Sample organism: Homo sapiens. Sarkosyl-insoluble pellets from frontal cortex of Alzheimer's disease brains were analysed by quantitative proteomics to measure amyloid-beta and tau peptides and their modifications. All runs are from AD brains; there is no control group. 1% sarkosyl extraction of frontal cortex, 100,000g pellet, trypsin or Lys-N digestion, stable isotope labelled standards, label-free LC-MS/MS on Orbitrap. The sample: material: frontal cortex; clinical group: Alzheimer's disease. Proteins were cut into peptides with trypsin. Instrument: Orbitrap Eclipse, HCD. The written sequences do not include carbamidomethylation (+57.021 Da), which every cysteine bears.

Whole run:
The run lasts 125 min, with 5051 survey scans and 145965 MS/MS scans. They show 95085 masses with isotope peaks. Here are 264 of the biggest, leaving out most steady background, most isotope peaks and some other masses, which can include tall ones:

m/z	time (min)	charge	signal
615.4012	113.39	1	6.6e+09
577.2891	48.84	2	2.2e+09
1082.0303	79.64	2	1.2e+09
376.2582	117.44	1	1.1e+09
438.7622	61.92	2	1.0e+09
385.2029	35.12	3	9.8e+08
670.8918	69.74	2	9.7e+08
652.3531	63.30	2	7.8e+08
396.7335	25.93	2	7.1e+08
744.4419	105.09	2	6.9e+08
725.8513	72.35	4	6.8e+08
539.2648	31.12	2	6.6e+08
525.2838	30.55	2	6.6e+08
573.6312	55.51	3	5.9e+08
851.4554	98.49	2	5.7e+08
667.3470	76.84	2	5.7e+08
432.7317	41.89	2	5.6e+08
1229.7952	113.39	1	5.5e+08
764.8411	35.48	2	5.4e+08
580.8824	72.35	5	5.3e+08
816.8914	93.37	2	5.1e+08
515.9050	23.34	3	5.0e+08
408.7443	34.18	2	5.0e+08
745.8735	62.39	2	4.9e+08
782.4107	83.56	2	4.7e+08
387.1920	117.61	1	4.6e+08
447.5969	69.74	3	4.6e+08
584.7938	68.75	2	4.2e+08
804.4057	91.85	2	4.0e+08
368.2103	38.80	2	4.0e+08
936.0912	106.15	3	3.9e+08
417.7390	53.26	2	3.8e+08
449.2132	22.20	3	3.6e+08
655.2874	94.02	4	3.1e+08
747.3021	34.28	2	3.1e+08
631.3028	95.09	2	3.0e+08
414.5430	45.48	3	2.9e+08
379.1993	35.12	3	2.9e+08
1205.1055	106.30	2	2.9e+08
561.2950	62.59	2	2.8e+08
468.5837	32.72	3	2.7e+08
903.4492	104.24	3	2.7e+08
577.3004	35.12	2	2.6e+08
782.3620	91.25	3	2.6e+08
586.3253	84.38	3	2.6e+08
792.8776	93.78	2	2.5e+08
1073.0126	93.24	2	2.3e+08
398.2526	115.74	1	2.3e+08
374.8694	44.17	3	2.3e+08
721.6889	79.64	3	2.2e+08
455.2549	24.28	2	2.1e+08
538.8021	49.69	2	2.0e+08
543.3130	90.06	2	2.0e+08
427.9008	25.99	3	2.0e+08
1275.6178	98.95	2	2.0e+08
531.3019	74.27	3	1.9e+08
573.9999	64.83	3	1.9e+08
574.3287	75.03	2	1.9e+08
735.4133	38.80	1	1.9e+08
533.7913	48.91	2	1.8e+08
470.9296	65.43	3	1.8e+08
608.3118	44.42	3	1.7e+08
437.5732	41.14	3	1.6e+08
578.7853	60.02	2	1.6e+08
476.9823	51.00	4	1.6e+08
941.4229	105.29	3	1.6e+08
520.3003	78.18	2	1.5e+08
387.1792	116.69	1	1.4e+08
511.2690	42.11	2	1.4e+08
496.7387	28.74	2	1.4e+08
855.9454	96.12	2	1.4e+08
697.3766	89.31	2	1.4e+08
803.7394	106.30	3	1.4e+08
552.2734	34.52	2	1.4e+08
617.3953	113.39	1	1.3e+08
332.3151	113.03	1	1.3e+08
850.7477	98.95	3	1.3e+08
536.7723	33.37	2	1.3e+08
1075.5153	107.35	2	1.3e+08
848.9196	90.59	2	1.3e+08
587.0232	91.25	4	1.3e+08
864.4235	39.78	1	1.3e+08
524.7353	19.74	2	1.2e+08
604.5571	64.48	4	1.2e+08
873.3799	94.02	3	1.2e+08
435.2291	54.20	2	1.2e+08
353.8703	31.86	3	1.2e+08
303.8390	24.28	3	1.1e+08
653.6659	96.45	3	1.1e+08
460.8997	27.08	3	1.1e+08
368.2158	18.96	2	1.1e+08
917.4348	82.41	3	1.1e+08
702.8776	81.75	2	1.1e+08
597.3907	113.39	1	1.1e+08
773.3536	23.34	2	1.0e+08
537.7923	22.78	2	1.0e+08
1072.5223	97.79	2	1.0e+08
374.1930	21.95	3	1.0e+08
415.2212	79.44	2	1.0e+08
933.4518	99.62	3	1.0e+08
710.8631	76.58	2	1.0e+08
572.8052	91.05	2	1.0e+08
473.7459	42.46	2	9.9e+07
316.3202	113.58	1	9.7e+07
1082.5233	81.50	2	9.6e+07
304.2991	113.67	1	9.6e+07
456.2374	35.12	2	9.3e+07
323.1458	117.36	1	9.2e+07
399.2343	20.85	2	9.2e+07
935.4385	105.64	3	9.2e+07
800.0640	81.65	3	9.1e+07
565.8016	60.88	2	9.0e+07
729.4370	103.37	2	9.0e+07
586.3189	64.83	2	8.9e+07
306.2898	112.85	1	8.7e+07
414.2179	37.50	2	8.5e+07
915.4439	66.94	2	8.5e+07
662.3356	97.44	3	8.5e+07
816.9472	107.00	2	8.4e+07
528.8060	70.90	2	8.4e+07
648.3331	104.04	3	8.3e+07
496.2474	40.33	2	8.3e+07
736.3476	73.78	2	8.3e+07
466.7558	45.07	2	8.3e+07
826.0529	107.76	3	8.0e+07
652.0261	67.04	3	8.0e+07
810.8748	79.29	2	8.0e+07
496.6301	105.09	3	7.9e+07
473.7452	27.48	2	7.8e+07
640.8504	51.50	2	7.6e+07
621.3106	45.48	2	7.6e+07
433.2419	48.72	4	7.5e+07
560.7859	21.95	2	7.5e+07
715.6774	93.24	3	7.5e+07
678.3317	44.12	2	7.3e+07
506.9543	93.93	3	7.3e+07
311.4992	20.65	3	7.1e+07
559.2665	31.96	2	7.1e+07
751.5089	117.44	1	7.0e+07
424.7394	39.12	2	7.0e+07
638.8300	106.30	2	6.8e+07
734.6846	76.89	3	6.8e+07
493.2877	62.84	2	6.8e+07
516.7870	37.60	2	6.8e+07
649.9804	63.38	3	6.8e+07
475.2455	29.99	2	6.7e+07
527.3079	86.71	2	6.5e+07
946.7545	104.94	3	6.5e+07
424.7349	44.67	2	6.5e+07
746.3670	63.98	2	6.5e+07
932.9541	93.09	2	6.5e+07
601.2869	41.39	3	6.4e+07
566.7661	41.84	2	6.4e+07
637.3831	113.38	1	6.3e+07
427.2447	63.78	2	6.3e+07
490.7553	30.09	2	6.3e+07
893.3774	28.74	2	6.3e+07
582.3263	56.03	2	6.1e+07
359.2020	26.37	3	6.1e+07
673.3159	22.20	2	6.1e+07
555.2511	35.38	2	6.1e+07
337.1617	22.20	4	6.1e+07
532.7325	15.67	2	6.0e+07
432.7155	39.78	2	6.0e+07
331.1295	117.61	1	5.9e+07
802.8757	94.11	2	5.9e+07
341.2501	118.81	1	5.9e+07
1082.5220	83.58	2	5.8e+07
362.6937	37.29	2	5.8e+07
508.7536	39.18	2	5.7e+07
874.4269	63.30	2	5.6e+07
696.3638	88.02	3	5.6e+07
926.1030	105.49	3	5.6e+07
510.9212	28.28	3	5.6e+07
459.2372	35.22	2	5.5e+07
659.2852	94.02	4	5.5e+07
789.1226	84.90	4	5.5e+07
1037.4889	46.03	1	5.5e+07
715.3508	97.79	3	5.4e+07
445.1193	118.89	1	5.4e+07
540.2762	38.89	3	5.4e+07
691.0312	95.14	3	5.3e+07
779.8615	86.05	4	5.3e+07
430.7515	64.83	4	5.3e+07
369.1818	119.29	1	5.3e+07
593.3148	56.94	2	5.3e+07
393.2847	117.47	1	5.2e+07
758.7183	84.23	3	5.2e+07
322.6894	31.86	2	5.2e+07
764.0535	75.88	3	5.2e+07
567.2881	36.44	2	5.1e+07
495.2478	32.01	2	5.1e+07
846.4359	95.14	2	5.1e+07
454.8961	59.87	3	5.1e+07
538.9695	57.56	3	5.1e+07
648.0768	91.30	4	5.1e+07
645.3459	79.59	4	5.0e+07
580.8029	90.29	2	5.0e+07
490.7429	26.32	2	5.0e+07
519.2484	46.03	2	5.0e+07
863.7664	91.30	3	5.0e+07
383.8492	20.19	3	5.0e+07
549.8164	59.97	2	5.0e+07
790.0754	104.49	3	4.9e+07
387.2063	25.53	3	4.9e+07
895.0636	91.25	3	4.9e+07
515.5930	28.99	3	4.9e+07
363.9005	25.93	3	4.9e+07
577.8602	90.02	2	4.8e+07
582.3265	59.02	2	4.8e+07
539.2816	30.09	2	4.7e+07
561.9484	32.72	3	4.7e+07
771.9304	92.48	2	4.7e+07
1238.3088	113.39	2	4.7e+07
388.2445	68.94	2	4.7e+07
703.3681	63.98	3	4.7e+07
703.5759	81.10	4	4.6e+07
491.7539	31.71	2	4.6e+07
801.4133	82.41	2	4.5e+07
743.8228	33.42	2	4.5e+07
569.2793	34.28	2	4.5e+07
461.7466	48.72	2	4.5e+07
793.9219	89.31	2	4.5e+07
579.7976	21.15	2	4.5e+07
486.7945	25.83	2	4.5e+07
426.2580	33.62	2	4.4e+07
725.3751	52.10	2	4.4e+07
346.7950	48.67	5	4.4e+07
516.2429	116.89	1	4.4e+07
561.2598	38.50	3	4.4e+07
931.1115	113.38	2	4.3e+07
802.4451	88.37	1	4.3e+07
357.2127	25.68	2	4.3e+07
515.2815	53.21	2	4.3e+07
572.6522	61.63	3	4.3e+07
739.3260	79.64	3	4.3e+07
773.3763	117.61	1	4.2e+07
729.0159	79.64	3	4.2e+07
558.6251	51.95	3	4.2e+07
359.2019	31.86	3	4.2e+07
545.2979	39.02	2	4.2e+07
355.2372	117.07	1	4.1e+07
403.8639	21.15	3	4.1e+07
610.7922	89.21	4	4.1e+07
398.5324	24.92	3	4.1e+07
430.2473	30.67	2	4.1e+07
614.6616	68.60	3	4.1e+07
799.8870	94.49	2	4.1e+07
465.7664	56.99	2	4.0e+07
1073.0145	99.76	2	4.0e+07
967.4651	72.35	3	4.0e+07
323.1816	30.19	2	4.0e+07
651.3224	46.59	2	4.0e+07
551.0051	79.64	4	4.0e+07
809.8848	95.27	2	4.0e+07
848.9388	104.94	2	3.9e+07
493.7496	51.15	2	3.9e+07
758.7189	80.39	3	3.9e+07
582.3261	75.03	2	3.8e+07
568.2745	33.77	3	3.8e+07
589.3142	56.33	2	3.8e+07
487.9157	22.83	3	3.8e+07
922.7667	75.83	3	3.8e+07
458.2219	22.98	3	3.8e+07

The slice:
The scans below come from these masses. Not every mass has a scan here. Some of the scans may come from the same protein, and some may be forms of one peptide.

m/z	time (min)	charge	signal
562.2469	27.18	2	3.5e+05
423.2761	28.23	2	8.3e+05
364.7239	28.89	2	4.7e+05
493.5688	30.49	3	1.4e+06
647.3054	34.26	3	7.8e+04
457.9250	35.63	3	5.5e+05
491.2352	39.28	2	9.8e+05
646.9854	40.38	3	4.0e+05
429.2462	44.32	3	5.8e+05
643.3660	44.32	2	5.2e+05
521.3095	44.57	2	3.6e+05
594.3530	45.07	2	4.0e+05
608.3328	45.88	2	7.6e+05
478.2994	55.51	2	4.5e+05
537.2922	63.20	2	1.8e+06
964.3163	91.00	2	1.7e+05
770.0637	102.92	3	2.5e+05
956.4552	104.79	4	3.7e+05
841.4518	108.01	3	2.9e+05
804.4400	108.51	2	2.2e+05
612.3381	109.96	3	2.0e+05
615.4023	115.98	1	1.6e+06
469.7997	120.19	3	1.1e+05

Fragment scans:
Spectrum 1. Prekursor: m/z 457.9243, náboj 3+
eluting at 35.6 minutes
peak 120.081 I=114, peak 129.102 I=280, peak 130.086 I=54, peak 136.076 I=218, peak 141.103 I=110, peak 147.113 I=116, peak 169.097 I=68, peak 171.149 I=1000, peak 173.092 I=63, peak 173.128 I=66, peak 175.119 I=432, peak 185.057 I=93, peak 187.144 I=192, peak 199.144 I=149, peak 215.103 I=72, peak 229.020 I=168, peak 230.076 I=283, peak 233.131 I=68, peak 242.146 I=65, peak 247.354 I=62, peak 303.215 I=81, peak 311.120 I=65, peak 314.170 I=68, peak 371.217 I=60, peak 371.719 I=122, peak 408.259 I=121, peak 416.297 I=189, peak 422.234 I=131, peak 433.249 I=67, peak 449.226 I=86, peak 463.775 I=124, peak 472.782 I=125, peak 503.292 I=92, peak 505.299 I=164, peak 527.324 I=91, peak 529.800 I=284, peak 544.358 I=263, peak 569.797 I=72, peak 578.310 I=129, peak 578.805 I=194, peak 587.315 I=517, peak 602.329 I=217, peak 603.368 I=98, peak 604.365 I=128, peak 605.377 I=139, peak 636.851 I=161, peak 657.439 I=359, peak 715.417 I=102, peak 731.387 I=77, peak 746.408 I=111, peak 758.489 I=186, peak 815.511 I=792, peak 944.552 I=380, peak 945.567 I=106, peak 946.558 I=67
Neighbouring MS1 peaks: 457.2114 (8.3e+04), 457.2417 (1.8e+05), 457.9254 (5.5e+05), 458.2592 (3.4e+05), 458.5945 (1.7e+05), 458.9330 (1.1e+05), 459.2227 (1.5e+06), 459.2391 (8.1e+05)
Likeliest peptide: VVDNEGTLQLKR
Probability correct: 0.99
Other candidates: nothing close
Annotation: y1 at 175.12, y2 at 303.22, y3 at 416.30, y4 at 544.36, y5 at 657.44, y6 at 758.49, y7 at 815.51, y7(2+) at 408.26, y8 at 944.55, y8(2+) at 472.78, y9(2+) at 529.80, y10(2+) at 587.32, y11(2+) at 636.85, b2 at 199.14, b3 at 314.17, y4-NH3 at 527.32, y8-H2O(2+) at 463.78, y10-H2O(2+) at 578.31, y10-NH3(2+) at 578.81, a2 at 171.15, int(VD) at 215.10, int(DN) at 230.08

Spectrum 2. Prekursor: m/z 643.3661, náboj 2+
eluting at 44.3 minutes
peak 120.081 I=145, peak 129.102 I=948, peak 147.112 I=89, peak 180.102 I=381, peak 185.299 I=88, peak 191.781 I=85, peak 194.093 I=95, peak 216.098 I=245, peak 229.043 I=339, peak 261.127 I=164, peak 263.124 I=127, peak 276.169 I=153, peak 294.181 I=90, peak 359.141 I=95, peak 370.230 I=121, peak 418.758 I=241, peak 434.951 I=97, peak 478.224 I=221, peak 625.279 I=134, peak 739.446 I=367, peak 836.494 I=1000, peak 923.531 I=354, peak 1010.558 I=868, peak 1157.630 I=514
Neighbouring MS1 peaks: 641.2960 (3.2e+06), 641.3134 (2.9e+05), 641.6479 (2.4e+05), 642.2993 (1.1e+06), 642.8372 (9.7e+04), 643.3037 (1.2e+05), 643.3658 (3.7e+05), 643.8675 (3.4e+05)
Likeliest peptide: KFSSPPPLAVSR
Probability correct: 0.90
Other candidates: nothing close
Annotation: y7 at 739.45, y7(2+) at 370.23, y8 at 836.49, y8(2+) at 418.76, y9 at 923.53, y10 at 1010.56, y11 at 1157.63, b2 at 276.17, immonium F at 120.08

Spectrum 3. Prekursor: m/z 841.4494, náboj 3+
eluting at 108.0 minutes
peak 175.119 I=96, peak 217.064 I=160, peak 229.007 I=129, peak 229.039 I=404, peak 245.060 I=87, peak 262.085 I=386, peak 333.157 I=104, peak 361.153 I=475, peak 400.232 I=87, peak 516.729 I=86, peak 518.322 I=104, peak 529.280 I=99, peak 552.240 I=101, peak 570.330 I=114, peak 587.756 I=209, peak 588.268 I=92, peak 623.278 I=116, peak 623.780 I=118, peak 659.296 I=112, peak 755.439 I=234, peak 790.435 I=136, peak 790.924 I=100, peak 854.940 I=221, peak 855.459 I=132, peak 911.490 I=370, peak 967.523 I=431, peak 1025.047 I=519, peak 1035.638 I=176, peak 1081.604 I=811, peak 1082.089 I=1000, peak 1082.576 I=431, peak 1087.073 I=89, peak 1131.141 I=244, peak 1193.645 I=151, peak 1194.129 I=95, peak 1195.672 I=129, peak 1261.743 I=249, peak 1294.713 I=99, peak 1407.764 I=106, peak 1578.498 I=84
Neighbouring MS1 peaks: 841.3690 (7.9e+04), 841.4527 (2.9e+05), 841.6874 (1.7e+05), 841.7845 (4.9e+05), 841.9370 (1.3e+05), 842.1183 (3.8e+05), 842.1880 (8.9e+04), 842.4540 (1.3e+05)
Likeliest peptide: M(ox)NVLNLLEEVLRDPDLLPQER
Probability correct: 0.99
Other candidates: nothing close
Annotation: y1 at 175.12, y4 at 529.28, y6 at 755.44, y8 at 967.52, y13(2+) at 790.44, y14(2+) at 854.94, y15(2+) at 911.49, y17(2+) at 1025.05, y18(2+) at 1081.60, y19(2+) at 1131.14, b2 at 262.09, b3 at 361.15, b2-NH3 at 245.06, a3 at 333.16

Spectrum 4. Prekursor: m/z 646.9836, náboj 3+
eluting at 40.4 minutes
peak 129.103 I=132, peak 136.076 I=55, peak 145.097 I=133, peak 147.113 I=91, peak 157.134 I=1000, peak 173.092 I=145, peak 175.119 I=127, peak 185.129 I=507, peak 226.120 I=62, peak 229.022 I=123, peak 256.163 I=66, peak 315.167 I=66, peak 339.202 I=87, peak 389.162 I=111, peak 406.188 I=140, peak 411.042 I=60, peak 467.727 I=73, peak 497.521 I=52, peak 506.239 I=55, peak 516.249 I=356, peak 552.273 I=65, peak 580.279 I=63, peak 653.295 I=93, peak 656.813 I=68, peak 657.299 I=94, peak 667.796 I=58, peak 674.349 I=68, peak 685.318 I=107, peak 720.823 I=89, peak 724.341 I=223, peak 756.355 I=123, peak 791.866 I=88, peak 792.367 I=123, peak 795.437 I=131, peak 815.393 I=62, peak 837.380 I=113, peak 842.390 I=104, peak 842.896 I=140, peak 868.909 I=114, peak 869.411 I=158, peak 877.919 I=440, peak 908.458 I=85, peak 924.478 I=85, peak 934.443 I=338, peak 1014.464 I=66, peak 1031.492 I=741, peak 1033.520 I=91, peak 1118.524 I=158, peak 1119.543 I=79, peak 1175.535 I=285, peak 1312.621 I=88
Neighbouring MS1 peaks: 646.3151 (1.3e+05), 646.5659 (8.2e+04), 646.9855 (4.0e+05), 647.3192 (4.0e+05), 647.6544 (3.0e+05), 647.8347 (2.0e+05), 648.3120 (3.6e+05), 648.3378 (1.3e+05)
Likeliest peptide: AIATAAAGHGSPPGFNNTER
Probability correct: 0.99
Other candidates: nothing close
Annotation: y1 at 175.12, y7 at 837.38, y8 at 934.44, y8(2+) at 467.73, y9 at 1031.49, y9(2+) at 516.25, y10 at 1118.52, y11 at 1175.54, y12 at 1312.62, y12(2+) at 656.81, y13(2+) at 685.32, y14(2+) at 720.82, y15(2+) at 756.36, y16(2+) at 791.87, y17(2+) at 842.39, y18(2+) at 877.92, b2 at 185.13, b3 at 256.16, b11 at 908.46, y9-NH3 at 1014.46, y18-H2O(2+) at 868.91, y18-NH3(2+) at 869.41, b4-H2O at 339.20, a2 at 157.13, int(AT-CO) at 145.10, int(AT) at 173.09, int(ATAA) at 315.17, y16(2+)+i at 792.37, y17(2+)+i at 842.90

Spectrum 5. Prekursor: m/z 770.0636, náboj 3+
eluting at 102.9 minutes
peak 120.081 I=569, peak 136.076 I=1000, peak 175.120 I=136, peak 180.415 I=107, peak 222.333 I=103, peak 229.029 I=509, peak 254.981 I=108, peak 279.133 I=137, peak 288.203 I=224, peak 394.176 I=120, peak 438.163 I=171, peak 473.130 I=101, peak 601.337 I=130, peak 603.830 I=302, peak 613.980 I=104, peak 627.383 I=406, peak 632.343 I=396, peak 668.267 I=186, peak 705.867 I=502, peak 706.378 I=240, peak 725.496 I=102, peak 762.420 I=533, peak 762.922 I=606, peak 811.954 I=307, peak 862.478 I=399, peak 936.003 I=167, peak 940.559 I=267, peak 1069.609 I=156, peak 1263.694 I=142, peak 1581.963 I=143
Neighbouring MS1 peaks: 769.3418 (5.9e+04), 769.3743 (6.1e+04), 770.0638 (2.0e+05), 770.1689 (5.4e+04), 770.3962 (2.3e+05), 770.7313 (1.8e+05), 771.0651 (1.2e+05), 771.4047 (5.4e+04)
Likeliest peptide: (pyro)-QYYFTVLFGHEGQKPLELR
Probability correct: 0.99
Other candidates: nothing close
Annotation: y1 at 175.12, y2 at 288.20, y5 at 627.38, y8 at 940.56, y9 at 1069.61, y10(2+) at 603.83, y11 at 1263.69, y11(2+) at 632.34, y12(2+) at 705.87, y13(2+) at 762.42, y14(2+) at 811.95, y15(2+) at 862.48, y16(2+) at 936.00, b3 at 438.16, b5-H2O at 668.27, immonium F at 120.08, immonium Y at 136.08, y13(2+)+i at 762.92

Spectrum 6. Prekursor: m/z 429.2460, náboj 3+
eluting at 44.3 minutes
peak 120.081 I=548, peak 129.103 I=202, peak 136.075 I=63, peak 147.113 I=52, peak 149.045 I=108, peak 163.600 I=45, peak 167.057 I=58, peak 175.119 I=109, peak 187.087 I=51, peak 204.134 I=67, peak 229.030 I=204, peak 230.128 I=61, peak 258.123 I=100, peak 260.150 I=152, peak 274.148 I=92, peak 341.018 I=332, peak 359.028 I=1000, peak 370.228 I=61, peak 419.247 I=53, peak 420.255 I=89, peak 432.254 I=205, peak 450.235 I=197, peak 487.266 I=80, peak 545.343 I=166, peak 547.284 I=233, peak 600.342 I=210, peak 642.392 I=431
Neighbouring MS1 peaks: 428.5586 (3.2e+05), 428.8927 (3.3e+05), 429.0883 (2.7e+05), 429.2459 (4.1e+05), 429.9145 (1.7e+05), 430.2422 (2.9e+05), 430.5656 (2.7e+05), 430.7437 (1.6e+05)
Likeliest peptide: KFSSPPPLAVSR
Probability correct: 0.99
Other candidates: nothing close
Annotation: y1 at 175.12, y4 at 432.25, y5 at 545.34, y6 at 642.39, y7(2+) at 370.23, b4 at 450.24, b5 at 547.28, b5(2+) at 274.15, immonium F at 120.08

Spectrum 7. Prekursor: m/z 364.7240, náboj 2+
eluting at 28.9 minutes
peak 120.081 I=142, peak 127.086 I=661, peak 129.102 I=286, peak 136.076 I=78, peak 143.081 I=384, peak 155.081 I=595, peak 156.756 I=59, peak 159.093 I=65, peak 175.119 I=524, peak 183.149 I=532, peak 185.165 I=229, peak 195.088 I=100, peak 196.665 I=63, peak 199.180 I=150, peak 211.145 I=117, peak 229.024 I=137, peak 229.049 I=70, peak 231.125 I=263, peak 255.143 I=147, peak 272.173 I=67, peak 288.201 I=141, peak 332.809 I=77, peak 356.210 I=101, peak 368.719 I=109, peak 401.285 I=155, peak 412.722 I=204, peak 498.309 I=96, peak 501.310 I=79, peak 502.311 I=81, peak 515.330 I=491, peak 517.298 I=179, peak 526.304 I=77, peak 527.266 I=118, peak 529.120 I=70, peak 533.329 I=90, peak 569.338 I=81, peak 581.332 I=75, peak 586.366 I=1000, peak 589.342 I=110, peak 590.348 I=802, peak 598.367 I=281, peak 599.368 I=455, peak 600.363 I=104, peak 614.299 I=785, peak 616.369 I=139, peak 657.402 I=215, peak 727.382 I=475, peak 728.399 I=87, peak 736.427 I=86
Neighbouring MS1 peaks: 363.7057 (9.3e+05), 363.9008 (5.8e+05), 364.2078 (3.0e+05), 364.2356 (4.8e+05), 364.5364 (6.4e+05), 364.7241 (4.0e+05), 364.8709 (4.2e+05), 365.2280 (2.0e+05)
Likeliest peptide: AAANIIR
Probability correct: 0.50
Other candidates: AAANILR, probability 0.50
The I/L forms fit the peaks equally well.
Annotation (top candidate): y1 at 175.12, y2 at 288.20, y3 at 401.29, y4 at 515.33, y5 at 586.37, y6 at 657.40, b2 at 143.08, y5-NH3 at 569.34, precursor-NH3(2+) at 356.21

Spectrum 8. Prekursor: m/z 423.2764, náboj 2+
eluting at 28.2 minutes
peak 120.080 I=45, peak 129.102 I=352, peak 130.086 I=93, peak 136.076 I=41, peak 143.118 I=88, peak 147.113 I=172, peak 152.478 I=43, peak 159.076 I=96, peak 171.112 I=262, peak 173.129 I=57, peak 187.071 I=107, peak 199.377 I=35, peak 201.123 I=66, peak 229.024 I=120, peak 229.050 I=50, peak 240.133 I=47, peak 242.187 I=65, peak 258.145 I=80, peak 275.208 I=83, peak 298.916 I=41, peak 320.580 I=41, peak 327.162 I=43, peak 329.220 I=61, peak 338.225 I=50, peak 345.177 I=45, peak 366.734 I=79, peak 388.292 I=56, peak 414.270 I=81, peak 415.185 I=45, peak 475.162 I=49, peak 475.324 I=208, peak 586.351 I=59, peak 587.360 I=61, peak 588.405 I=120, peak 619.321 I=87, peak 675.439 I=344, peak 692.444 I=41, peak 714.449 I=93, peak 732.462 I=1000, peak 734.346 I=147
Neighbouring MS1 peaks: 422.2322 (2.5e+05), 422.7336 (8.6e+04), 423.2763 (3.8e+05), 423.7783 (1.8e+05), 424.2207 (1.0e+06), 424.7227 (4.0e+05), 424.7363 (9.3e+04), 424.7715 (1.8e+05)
Likeliest peptide: LGSLSLKK
Probability correct: 0.99
Other candidates: nothing close
Annotation: y1 at 147.11, y2 at 275.21, y3 at 388.29, y4 at 475.32, y5 at 588.41, y6 at 675.44, y6(2+) at 338.23, y7 at 732.46, y7(2+) at 366.73, b2 at 171.11, b3 at 258.15, y1-H2O at 129.10, y1-NH3 at 130.09, y6-H2O(2+) at 329.22, y7-H2O at 714.45, b3-H2O at 240.13, a2 at 143.12, precursor-H2O(2+) at 414.27, int(SL-CO) at 173.13, int(SL) at 201.12, int(LK) at 242.19, int(GSLS) at 345.18

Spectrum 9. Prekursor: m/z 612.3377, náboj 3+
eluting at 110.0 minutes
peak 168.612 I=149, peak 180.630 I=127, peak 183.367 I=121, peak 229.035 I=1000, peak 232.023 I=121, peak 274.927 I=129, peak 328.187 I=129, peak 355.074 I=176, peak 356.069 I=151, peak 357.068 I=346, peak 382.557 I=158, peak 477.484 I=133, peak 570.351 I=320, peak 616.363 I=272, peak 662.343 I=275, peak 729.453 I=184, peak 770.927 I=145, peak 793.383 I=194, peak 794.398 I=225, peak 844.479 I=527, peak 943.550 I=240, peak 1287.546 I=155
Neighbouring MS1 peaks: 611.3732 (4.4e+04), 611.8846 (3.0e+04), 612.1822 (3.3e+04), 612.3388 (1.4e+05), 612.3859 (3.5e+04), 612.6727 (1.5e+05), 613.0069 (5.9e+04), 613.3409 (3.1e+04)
Likeliest peptide: DKSFLAMVVDIVQELK
Probability correct: 0.90
Other candidates: nothing close
Annotation: y5 at 616.36, y6 at 729.45, y7 at 844.48, y8 at 943.55, b6 at 662.34, b7 at 793.38, int(VDI) at 328.19

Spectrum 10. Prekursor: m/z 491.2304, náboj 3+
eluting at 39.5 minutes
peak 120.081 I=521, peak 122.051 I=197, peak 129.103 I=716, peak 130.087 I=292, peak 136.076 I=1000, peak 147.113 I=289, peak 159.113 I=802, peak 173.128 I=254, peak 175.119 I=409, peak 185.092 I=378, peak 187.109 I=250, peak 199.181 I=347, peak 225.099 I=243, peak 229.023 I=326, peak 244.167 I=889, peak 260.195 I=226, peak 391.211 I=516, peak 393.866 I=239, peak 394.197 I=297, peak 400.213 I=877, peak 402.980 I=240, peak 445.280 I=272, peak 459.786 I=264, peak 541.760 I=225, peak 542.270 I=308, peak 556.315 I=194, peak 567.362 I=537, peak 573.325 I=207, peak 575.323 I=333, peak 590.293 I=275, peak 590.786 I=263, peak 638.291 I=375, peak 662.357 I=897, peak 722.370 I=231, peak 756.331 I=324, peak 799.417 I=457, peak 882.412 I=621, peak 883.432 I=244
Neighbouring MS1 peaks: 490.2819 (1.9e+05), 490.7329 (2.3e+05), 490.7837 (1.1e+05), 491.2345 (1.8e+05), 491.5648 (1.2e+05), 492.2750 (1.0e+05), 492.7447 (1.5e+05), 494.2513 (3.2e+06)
Likeliest peptide: unidentified

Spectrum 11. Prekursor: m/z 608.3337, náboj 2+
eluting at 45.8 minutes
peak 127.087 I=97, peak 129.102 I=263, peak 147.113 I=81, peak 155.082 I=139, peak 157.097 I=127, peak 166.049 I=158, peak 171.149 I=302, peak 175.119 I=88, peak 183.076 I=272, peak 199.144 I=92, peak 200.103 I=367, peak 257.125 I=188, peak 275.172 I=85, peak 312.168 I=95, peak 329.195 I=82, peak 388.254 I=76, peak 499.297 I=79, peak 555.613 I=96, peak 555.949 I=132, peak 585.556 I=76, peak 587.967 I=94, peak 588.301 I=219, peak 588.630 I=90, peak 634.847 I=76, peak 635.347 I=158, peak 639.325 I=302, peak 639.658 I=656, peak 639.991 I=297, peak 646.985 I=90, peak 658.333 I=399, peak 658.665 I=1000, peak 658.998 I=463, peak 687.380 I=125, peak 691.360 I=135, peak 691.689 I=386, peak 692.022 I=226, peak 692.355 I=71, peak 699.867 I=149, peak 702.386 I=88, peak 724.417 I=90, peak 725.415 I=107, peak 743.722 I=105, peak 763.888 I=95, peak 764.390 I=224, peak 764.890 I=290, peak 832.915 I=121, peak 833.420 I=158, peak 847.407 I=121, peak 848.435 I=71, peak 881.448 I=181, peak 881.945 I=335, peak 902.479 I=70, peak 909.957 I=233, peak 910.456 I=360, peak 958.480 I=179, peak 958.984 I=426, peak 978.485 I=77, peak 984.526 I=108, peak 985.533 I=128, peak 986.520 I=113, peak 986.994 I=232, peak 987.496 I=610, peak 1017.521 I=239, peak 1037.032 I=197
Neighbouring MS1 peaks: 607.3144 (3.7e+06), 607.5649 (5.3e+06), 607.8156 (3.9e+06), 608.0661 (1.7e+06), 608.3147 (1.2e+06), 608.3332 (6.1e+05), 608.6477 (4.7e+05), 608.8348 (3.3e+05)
Compared with scan 1, the neutral mass is about 156.10 Da lighter. Shared peaks include scan 1's b2. Shifted by that mass: scan 1's y2 to 147.11 (y1 here), y4 to 388.25 (y3 here).
Likeliest peptide: VVDNEGTLQLK
Probability correct: 0.90
Other candidates: nothing close
Annotation: y1 at 147.11, y3 at 388.25, y9 at 1017.52, b2 at 199.14, y1-H2O at 129.10, a2 at 171.15
Likely interfering peptide: AQGVVGPGPHEEQRPYPQGLPGR/4 at m/z 607.31, with y1 at 175.12, b2 at 200.10, b3 at 257.13, y3 at 329.20, y5 at 499.30, y9 at 984.53

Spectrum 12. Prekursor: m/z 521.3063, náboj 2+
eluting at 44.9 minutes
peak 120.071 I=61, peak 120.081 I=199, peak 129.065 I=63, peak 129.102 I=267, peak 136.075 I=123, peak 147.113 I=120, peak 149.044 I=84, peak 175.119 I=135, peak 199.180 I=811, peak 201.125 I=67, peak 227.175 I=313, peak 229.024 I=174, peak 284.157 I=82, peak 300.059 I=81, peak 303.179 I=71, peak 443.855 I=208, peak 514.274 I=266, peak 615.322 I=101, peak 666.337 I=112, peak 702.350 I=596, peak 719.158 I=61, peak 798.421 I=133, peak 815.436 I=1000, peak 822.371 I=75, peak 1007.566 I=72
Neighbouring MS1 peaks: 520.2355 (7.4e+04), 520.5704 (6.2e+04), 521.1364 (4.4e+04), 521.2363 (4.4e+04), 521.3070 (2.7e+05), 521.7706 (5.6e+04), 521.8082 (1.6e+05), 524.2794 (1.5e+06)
Likeliest peptide: LIISTPNQR
Probability correct: 0.99
Other candidates: nothing close
Annotation: y1 at 175.12, y2 at 303.18, y4 at 514.27, y5 at 615.32, y6 at 702.35, y7 at 815.44, b2 at 227.18, y7-NH3 at 798.42, a2 at 199.18, int(IS) at 201.13

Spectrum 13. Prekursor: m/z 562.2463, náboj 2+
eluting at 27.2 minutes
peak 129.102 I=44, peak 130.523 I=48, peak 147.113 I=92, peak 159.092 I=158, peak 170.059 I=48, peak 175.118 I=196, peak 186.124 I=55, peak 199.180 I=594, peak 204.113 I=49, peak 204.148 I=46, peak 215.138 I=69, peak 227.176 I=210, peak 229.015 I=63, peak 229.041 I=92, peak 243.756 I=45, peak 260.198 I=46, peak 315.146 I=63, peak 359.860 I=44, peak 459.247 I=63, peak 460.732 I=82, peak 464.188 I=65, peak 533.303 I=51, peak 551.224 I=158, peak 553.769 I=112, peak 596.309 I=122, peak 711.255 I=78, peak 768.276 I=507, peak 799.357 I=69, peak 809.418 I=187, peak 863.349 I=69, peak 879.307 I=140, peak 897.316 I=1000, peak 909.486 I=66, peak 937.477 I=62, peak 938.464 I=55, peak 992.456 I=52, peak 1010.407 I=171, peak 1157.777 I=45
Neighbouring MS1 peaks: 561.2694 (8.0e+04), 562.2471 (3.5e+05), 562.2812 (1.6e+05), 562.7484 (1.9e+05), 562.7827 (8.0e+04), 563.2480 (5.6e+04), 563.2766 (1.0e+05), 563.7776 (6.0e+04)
Likeliest peptide: LLEGCSCER
Probability correct: 0.99
Other candidates: nothing close
Annotation: y1 at 175.12, y3 at 464.19, y4 at 551.22, y5 at 711.26, y6 at 768.28, y7 at 897.32, y8 at 1010.41, b2 at 227.18, y7-H2O at 879.31, a2 at 199.18

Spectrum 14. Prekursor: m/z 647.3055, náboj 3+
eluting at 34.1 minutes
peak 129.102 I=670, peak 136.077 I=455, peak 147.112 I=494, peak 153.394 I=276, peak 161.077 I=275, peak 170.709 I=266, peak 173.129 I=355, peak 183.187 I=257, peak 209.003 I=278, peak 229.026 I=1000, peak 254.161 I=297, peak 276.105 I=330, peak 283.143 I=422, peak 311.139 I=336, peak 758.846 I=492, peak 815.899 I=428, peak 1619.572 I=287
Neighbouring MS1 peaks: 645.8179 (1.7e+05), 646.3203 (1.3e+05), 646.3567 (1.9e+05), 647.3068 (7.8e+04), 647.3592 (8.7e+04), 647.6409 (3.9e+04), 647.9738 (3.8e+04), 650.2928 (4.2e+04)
Likeliest peptide: unassigned

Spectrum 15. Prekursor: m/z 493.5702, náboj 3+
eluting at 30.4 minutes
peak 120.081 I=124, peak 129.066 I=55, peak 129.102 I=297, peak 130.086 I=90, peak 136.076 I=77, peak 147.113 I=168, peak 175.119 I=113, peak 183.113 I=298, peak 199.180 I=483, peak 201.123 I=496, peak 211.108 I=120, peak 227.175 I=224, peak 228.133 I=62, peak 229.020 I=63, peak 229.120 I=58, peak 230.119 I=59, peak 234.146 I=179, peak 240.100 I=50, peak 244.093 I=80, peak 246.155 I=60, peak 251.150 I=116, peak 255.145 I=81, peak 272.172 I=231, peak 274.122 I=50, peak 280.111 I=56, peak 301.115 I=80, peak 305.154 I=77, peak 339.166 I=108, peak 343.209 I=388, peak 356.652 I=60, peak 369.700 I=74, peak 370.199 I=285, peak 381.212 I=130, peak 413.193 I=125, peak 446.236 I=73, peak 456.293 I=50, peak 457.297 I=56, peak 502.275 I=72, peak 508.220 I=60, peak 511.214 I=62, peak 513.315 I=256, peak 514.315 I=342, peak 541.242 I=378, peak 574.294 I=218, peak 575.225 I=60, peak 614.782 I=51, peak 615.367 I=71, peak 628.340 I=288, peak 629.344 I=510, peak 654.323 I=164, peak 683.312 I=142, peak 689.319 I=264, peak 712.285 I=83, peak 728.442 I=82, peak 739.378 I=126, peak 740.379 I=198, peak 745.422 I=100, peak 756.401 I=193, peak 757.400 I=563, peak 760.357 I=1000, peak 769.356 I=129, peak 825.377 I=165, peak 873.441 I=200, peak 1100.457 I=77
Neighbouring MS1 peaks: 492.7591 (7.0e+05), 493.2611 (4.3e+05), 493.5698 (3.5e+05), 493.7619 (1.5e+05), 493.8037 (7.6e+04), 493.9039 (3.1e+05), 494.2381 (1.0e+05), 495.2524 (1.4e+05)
Likeliest peptide: LHKDDTDICFSK
Probability correct: 0.99
Other candidates: nothing close
Annotation: y1 at 147.11, y2 at 234.15, y3 at 381.21, y4 at 541.24, y5 at 654.32, y6 at 769.36, y9 at 1100.46, y10(2+) at 614.78, y11(2+) at 683.31, b2 at 251.15, b5(2+) at 305.15, b7 at 825.38, b7(2+) at 413.19, y1-H2O at 129.10, y1-NH3 at 130.09, immonium F at 120.08

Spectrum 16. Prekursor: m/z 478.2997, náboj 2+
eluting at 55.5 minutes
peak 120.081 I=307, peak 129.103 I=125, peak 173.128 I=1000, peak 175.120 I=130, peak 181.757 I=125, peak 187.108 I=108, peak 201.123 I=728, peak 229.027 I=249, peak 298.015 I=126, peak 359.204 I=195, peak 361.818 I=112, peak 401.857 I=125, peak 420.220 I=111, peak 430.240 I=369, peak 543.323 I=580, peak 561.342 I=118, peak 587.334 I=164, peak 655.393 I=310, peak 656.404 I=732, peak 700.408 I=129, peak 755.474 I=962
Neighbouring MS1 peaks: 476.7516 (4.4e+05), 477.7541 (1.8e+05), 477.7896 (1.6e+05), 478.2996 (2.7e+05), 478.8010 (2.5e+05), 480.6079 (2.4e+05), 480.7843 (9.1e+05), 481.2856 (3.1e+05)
Likeliest peptide: TVVLLAPSR
Probability correct: 0.99
Other candidates: nothing close
Annotation: y1 at 175.12, y3 at 359.20, y4 at 430.24, y5 at 543.32, y6 at 656.40, y7 at 755.47, b2 at 201.12, a2 at 173.13

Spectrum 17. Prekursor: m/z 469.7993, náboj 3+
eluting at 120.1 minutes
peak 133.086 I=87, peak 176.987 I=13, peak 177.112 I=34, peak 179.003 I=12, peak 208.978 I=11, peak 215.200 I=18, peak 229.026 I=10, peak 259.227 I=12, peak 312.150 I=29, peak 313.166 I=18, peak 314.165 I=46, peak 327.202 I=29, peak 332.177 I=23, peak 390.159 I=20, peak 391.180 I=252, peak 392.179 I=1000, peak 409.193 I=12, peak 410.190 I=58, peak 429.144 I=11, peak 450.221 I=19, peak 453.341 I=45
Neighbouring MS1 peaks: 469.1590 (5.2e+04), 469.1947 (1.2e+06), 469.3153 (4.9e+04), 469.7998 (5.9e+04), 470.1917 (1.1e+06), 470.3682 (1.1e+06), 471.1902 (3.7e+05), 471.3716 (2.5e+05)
Likeliest peptide: not identified

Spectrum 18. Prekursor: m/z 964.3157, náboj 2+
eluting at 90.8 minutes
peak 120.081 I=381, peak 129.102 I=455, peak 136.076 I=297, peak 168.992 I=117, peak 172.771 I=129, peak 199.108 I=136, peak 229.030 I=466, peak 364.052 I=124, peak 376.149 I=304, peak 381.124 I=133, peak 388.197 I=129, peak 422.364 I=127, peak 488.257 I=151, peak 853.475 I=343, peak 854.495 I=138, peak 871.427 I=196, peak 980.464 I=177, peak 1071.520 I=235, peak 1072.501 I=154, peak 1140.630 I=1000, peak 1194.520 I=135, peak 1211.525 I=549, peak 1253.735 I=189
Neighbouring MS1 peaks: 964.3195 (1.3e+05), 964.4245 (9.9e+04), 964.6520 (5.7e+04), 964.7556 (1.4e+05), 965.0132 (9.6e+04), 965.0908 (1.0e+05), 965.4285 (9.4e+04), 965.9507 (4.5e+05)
Likeliest peptide: no reliable match

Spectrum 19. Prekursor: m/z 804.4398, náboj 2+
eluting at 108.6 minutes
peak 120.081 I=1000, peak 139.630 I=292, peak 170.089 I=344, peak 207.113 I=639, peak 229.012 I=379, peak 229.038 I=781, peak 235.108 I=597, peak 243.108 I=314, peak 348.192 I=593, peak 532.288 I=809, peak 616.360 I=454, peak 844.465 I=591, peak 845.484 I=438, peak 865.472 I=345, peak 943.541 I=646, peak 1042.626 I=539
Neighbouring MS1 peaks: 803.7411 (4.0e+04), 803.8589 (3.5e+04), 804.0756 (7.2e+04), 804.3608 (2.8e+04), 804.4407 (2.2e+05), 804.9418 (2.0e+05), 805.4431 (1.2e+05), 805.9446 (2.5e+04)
Compared with scan 9, the neutral mass is about 227.13 Da lighter. The peaks in common include scan 9's y5, y7 and y8.
Likeliest peptide: SFLAM(ox)VVDIVQELK
Probability correct: 0.90
Other candidates: nothing close
Annotation: y5 at 616.36, y7 at 844.47, y8 at 943.54, y9 at 1042.63, b2 at 235.11, b3 at 348.19, a2 at 207.11, immonium F at 120.08

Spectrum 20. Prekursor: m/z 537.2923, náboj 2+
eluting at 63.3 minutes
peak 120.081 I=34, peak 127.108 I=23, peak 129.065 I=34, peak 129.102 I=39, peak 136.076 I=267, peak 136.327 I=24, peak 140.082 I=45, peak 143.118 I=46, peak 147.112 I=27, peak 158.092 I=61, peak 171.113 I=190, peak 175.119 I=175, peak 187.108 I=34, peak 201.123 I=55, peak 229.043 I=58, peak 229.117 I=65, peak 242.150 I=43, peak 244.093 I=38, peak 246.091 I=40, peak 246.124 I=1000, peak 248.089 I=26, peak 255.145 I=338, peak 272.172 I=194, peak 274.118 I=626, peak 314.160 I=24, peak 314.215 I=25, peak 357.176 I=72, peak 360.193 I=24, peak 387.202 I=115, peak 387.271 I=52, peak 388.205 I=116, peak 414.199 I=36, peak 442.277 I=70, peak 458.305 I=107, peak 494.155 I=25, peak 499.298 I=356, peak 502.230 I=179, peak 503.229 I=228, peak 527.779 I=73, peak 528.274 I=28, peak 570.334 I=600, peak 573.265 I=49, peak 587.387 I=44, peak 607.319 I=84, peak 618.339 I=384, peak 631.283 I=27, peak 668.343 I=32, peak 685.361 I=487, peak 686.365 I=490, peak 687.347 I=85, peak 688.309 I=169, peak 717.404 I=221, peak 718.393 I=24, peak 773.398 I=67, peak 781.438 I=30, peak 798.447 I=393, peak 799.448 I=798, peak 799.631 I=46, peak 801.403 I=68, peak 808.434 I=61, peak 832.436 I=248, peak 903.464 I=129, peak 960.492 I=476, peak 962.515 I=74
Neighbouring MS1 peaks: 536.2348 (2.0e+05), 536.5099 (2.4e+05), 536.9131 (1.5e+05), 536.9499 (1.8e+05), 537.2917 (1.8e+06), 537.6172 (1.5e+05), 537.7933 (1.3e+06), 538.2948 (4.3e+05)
Likeliest peptide: LGADVCAVLR
Probability correct: 0.99
Other candidates: nothing close
Annotation: y1 at 175.12, y3 at 387.27, y4 at 458.31, y5 at 618.34, y6 at 717.40, y7 at 832.44, y8 at 903.46, y9 at 960.49, b2 at 171.11, b3 at 242.15, b4 at 357.18, y1-NH3 at 158.09, a2 at 143.12, int(GAD) at 244.09

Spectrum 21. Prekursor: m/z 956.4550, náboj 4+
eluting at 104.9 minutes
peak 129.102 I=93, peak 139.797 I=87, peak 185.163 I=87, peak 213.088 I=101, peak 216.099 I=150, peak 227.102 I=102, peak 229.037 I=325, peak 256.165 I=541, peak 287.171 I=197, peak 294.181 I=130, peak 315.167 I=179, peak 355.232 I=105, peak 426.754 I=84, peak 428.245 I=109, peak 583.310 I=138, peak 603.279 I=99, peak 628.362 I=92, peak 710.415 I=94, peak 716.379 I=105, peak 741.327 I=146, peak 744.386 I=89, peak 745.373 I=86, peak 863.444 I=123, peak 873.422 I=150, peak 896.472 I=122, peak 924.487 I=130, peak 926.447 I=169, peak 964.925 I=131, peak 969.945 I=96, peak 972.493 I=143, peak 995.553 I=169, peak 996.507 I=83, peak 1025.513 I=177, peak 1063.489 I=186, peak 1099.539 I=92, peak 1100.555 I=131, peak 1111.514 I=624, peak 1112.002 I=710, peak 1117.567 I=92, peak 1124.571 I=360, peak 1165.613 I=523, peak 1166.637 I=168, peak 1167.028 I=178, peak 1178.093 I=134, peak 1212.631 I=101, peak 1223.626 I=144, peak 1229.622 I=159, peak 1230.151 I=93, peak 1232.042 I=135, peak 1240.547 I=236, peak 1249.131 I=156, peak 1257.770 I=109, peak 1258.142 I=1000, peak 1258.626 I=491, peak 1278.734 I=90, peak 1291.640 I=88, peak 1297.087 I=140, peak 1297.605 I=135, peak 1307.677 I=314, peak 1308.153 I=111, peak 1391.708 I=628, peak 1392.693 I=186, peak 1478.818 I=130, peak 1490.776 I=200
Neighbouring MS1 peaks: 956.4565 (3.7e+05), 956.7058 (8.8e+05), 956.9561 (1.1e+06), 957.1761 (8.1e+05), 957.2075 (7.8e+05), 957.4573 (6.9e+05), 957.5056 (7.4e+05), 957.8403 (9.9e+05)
Likeliest peptide: TGGVLSLIDCTLIEEPDASDDDSKGSGQVFGHLDFK
Probability correct: 0.90
Other candidates: nothing close
Annotation: y2 at 294.18, y6 at 716.38, y7 at 863.44, y12 at 1291.64, y17(2+) at 926.45, y18(2+) at 969.95, y21(2+) at 1111.51, y21(3+) at 741.33, y23(2+) at 1240.55, y24(2+) at 1297.09, b3 at 216.10, b4 at 315.17, b5 at 428.25, b7 at 628.36, b11 at 1117.57, y1-H2O at 129.10, y14-NH3(2+) at 745.37, y22-H2O(2+) at 1167.03, y23-NH3(2+) at 1232.04, b11-H2O at 1099.54, b12-H2O at 1212.63, a4 at 287.17
Likely interfering peptide: AALVGGTTMIIDHVVPEPGSSLLTSFEK/3 at m/z 957.17, with b3 at 256.17, b4 at 355.23, y11 at 1165.61, y13 at 1391.71, y14 at 1490.78

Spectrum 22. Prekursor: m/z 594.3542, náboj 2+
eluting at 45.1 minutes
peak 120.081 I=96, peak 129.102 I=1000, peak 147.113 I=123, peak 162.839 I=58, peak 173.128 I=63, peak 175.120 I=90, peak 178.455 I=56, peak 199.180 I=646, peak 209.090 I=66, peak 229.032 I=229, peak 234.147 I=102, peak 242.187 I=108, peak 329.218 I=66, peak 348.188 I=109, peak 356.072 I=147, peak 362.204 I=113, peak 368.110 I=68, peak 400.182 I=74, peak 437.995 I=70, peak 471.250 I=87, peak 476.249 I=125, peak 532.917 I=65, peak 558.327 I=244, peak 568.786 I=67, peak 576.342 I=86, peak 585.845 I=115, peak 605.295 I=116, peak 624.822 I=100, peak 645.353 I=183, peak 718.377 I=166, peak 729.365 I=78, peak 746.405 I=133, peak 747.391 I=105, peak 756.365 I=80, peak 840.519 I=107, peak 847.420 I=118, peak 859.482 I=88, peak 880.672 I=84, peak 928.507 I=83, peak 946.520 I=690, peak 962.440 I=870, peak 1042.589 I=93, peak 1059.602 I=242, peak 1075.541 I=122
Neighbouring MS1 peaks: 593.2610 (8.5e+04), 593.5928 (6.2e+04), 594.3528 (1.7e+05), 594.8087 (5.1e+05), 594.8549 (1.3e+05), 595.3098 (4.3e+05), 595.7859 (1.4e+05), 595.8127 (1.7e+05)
Likeliest peptide: KLSLTSPLNSK
Probability correct: 0.99
Other candidates: nothing close
Annotation: y1 at 147.11, y2 at 234.15, y3 at 348.19, y5 at 558.33, y6 at 645.35, y7 at 746.41, y8 at 859.48, y9 at 946.52, y10 at 1059.60, b2 at 242.19, b3 at 329.22, b8 at 840.52, y1-H2O at 129.10, y9-H2O at 928.51, precursor-NH3(2+) at 585.85
Likely interfering peptide: LIDELENSQK/2 at m/z 594.81, with y3 at 362.20, y4 at 476.25, y6 at 718.38, y7 at 847.42, y8 at 962.44

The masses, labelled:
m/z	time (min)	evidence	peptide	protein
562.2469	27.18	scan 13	LLEGCSCER	RASGRF2
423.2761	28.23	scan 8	LGSLSLKK	RASGRF2 (or a close relative)
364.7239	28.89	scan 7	AAANIIR (I or L uncertain)	RASGRF2 (or a close relative)
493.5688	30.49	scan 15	LHKDDTDICFSK	RASGRF2
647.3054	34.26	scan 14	unknown	-
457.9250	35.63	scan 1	VVDNEGTLQLKR	WDR13
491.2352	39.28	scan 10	unknown	-
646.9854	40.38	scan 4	AIATAAAGHGSPPGFNNTER	RASGRF2
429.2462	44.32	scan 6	KFSSPPPLAVSR	RASGRF2
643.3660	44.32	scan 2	KFSSPPPLAVSR	RASGRF2
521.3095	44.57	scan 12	LIISTPNQR	NSD3
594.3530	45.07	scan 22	KLSLTSPLNSK	RASGRF2
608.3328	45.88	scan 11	VVDNEGTLQLK	WDR13
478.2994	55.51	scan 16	TVVLLAPSR	RASGRF2
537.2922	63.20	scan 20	LGADVCAVLR	PMVK
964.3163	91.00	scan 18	unknown	-
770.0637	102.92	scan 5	(pyro)-QYYFTVLFGHEGQKPLELR	RASGRF2
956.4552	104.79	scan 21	TGGVLSLIDCTLIEEPDASDDDSKGSGQVFGHLDFK	RASGRF2
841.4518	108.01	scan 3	M(ox)NVLNLLEEVLRDPDLLPQER	RASGRF2
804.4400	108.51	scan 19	SFLAM(ox)VVDIVQELK	PDXK
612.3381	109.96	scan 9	DKSFLAMVVDIVQELK	PDXK
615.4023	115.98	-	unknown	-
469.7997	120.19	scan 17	unknown	-

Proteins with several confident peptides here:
- Scans 1 and 11: 2 peptides of WD repeat-containing protein 13 (WDR13, Q9H1Z4). These scans cover residues 386-397 of its 485 residues.
- Scans 2, 3, 4, 5, 6, 7, 8, 13, 15, 16, 21 and 22: 11 peptides of Ras-specific guanine nucleotide-releasing factor 2 (RASGRF2, O14827). These scans cover residues 67-75, 96-114, 482-489, 518-553, 565-573, 618-629, 724-735, 744-754, 883-902, 941-961 and 963-969 of its 1237 residues. 2 of the peptides could also come from a close relative.
- Scans 9 and 19: 2 peptides of Pyridoxal kinase (PDXK, O00764). These scans cover residues 87-102 of its 312 residues.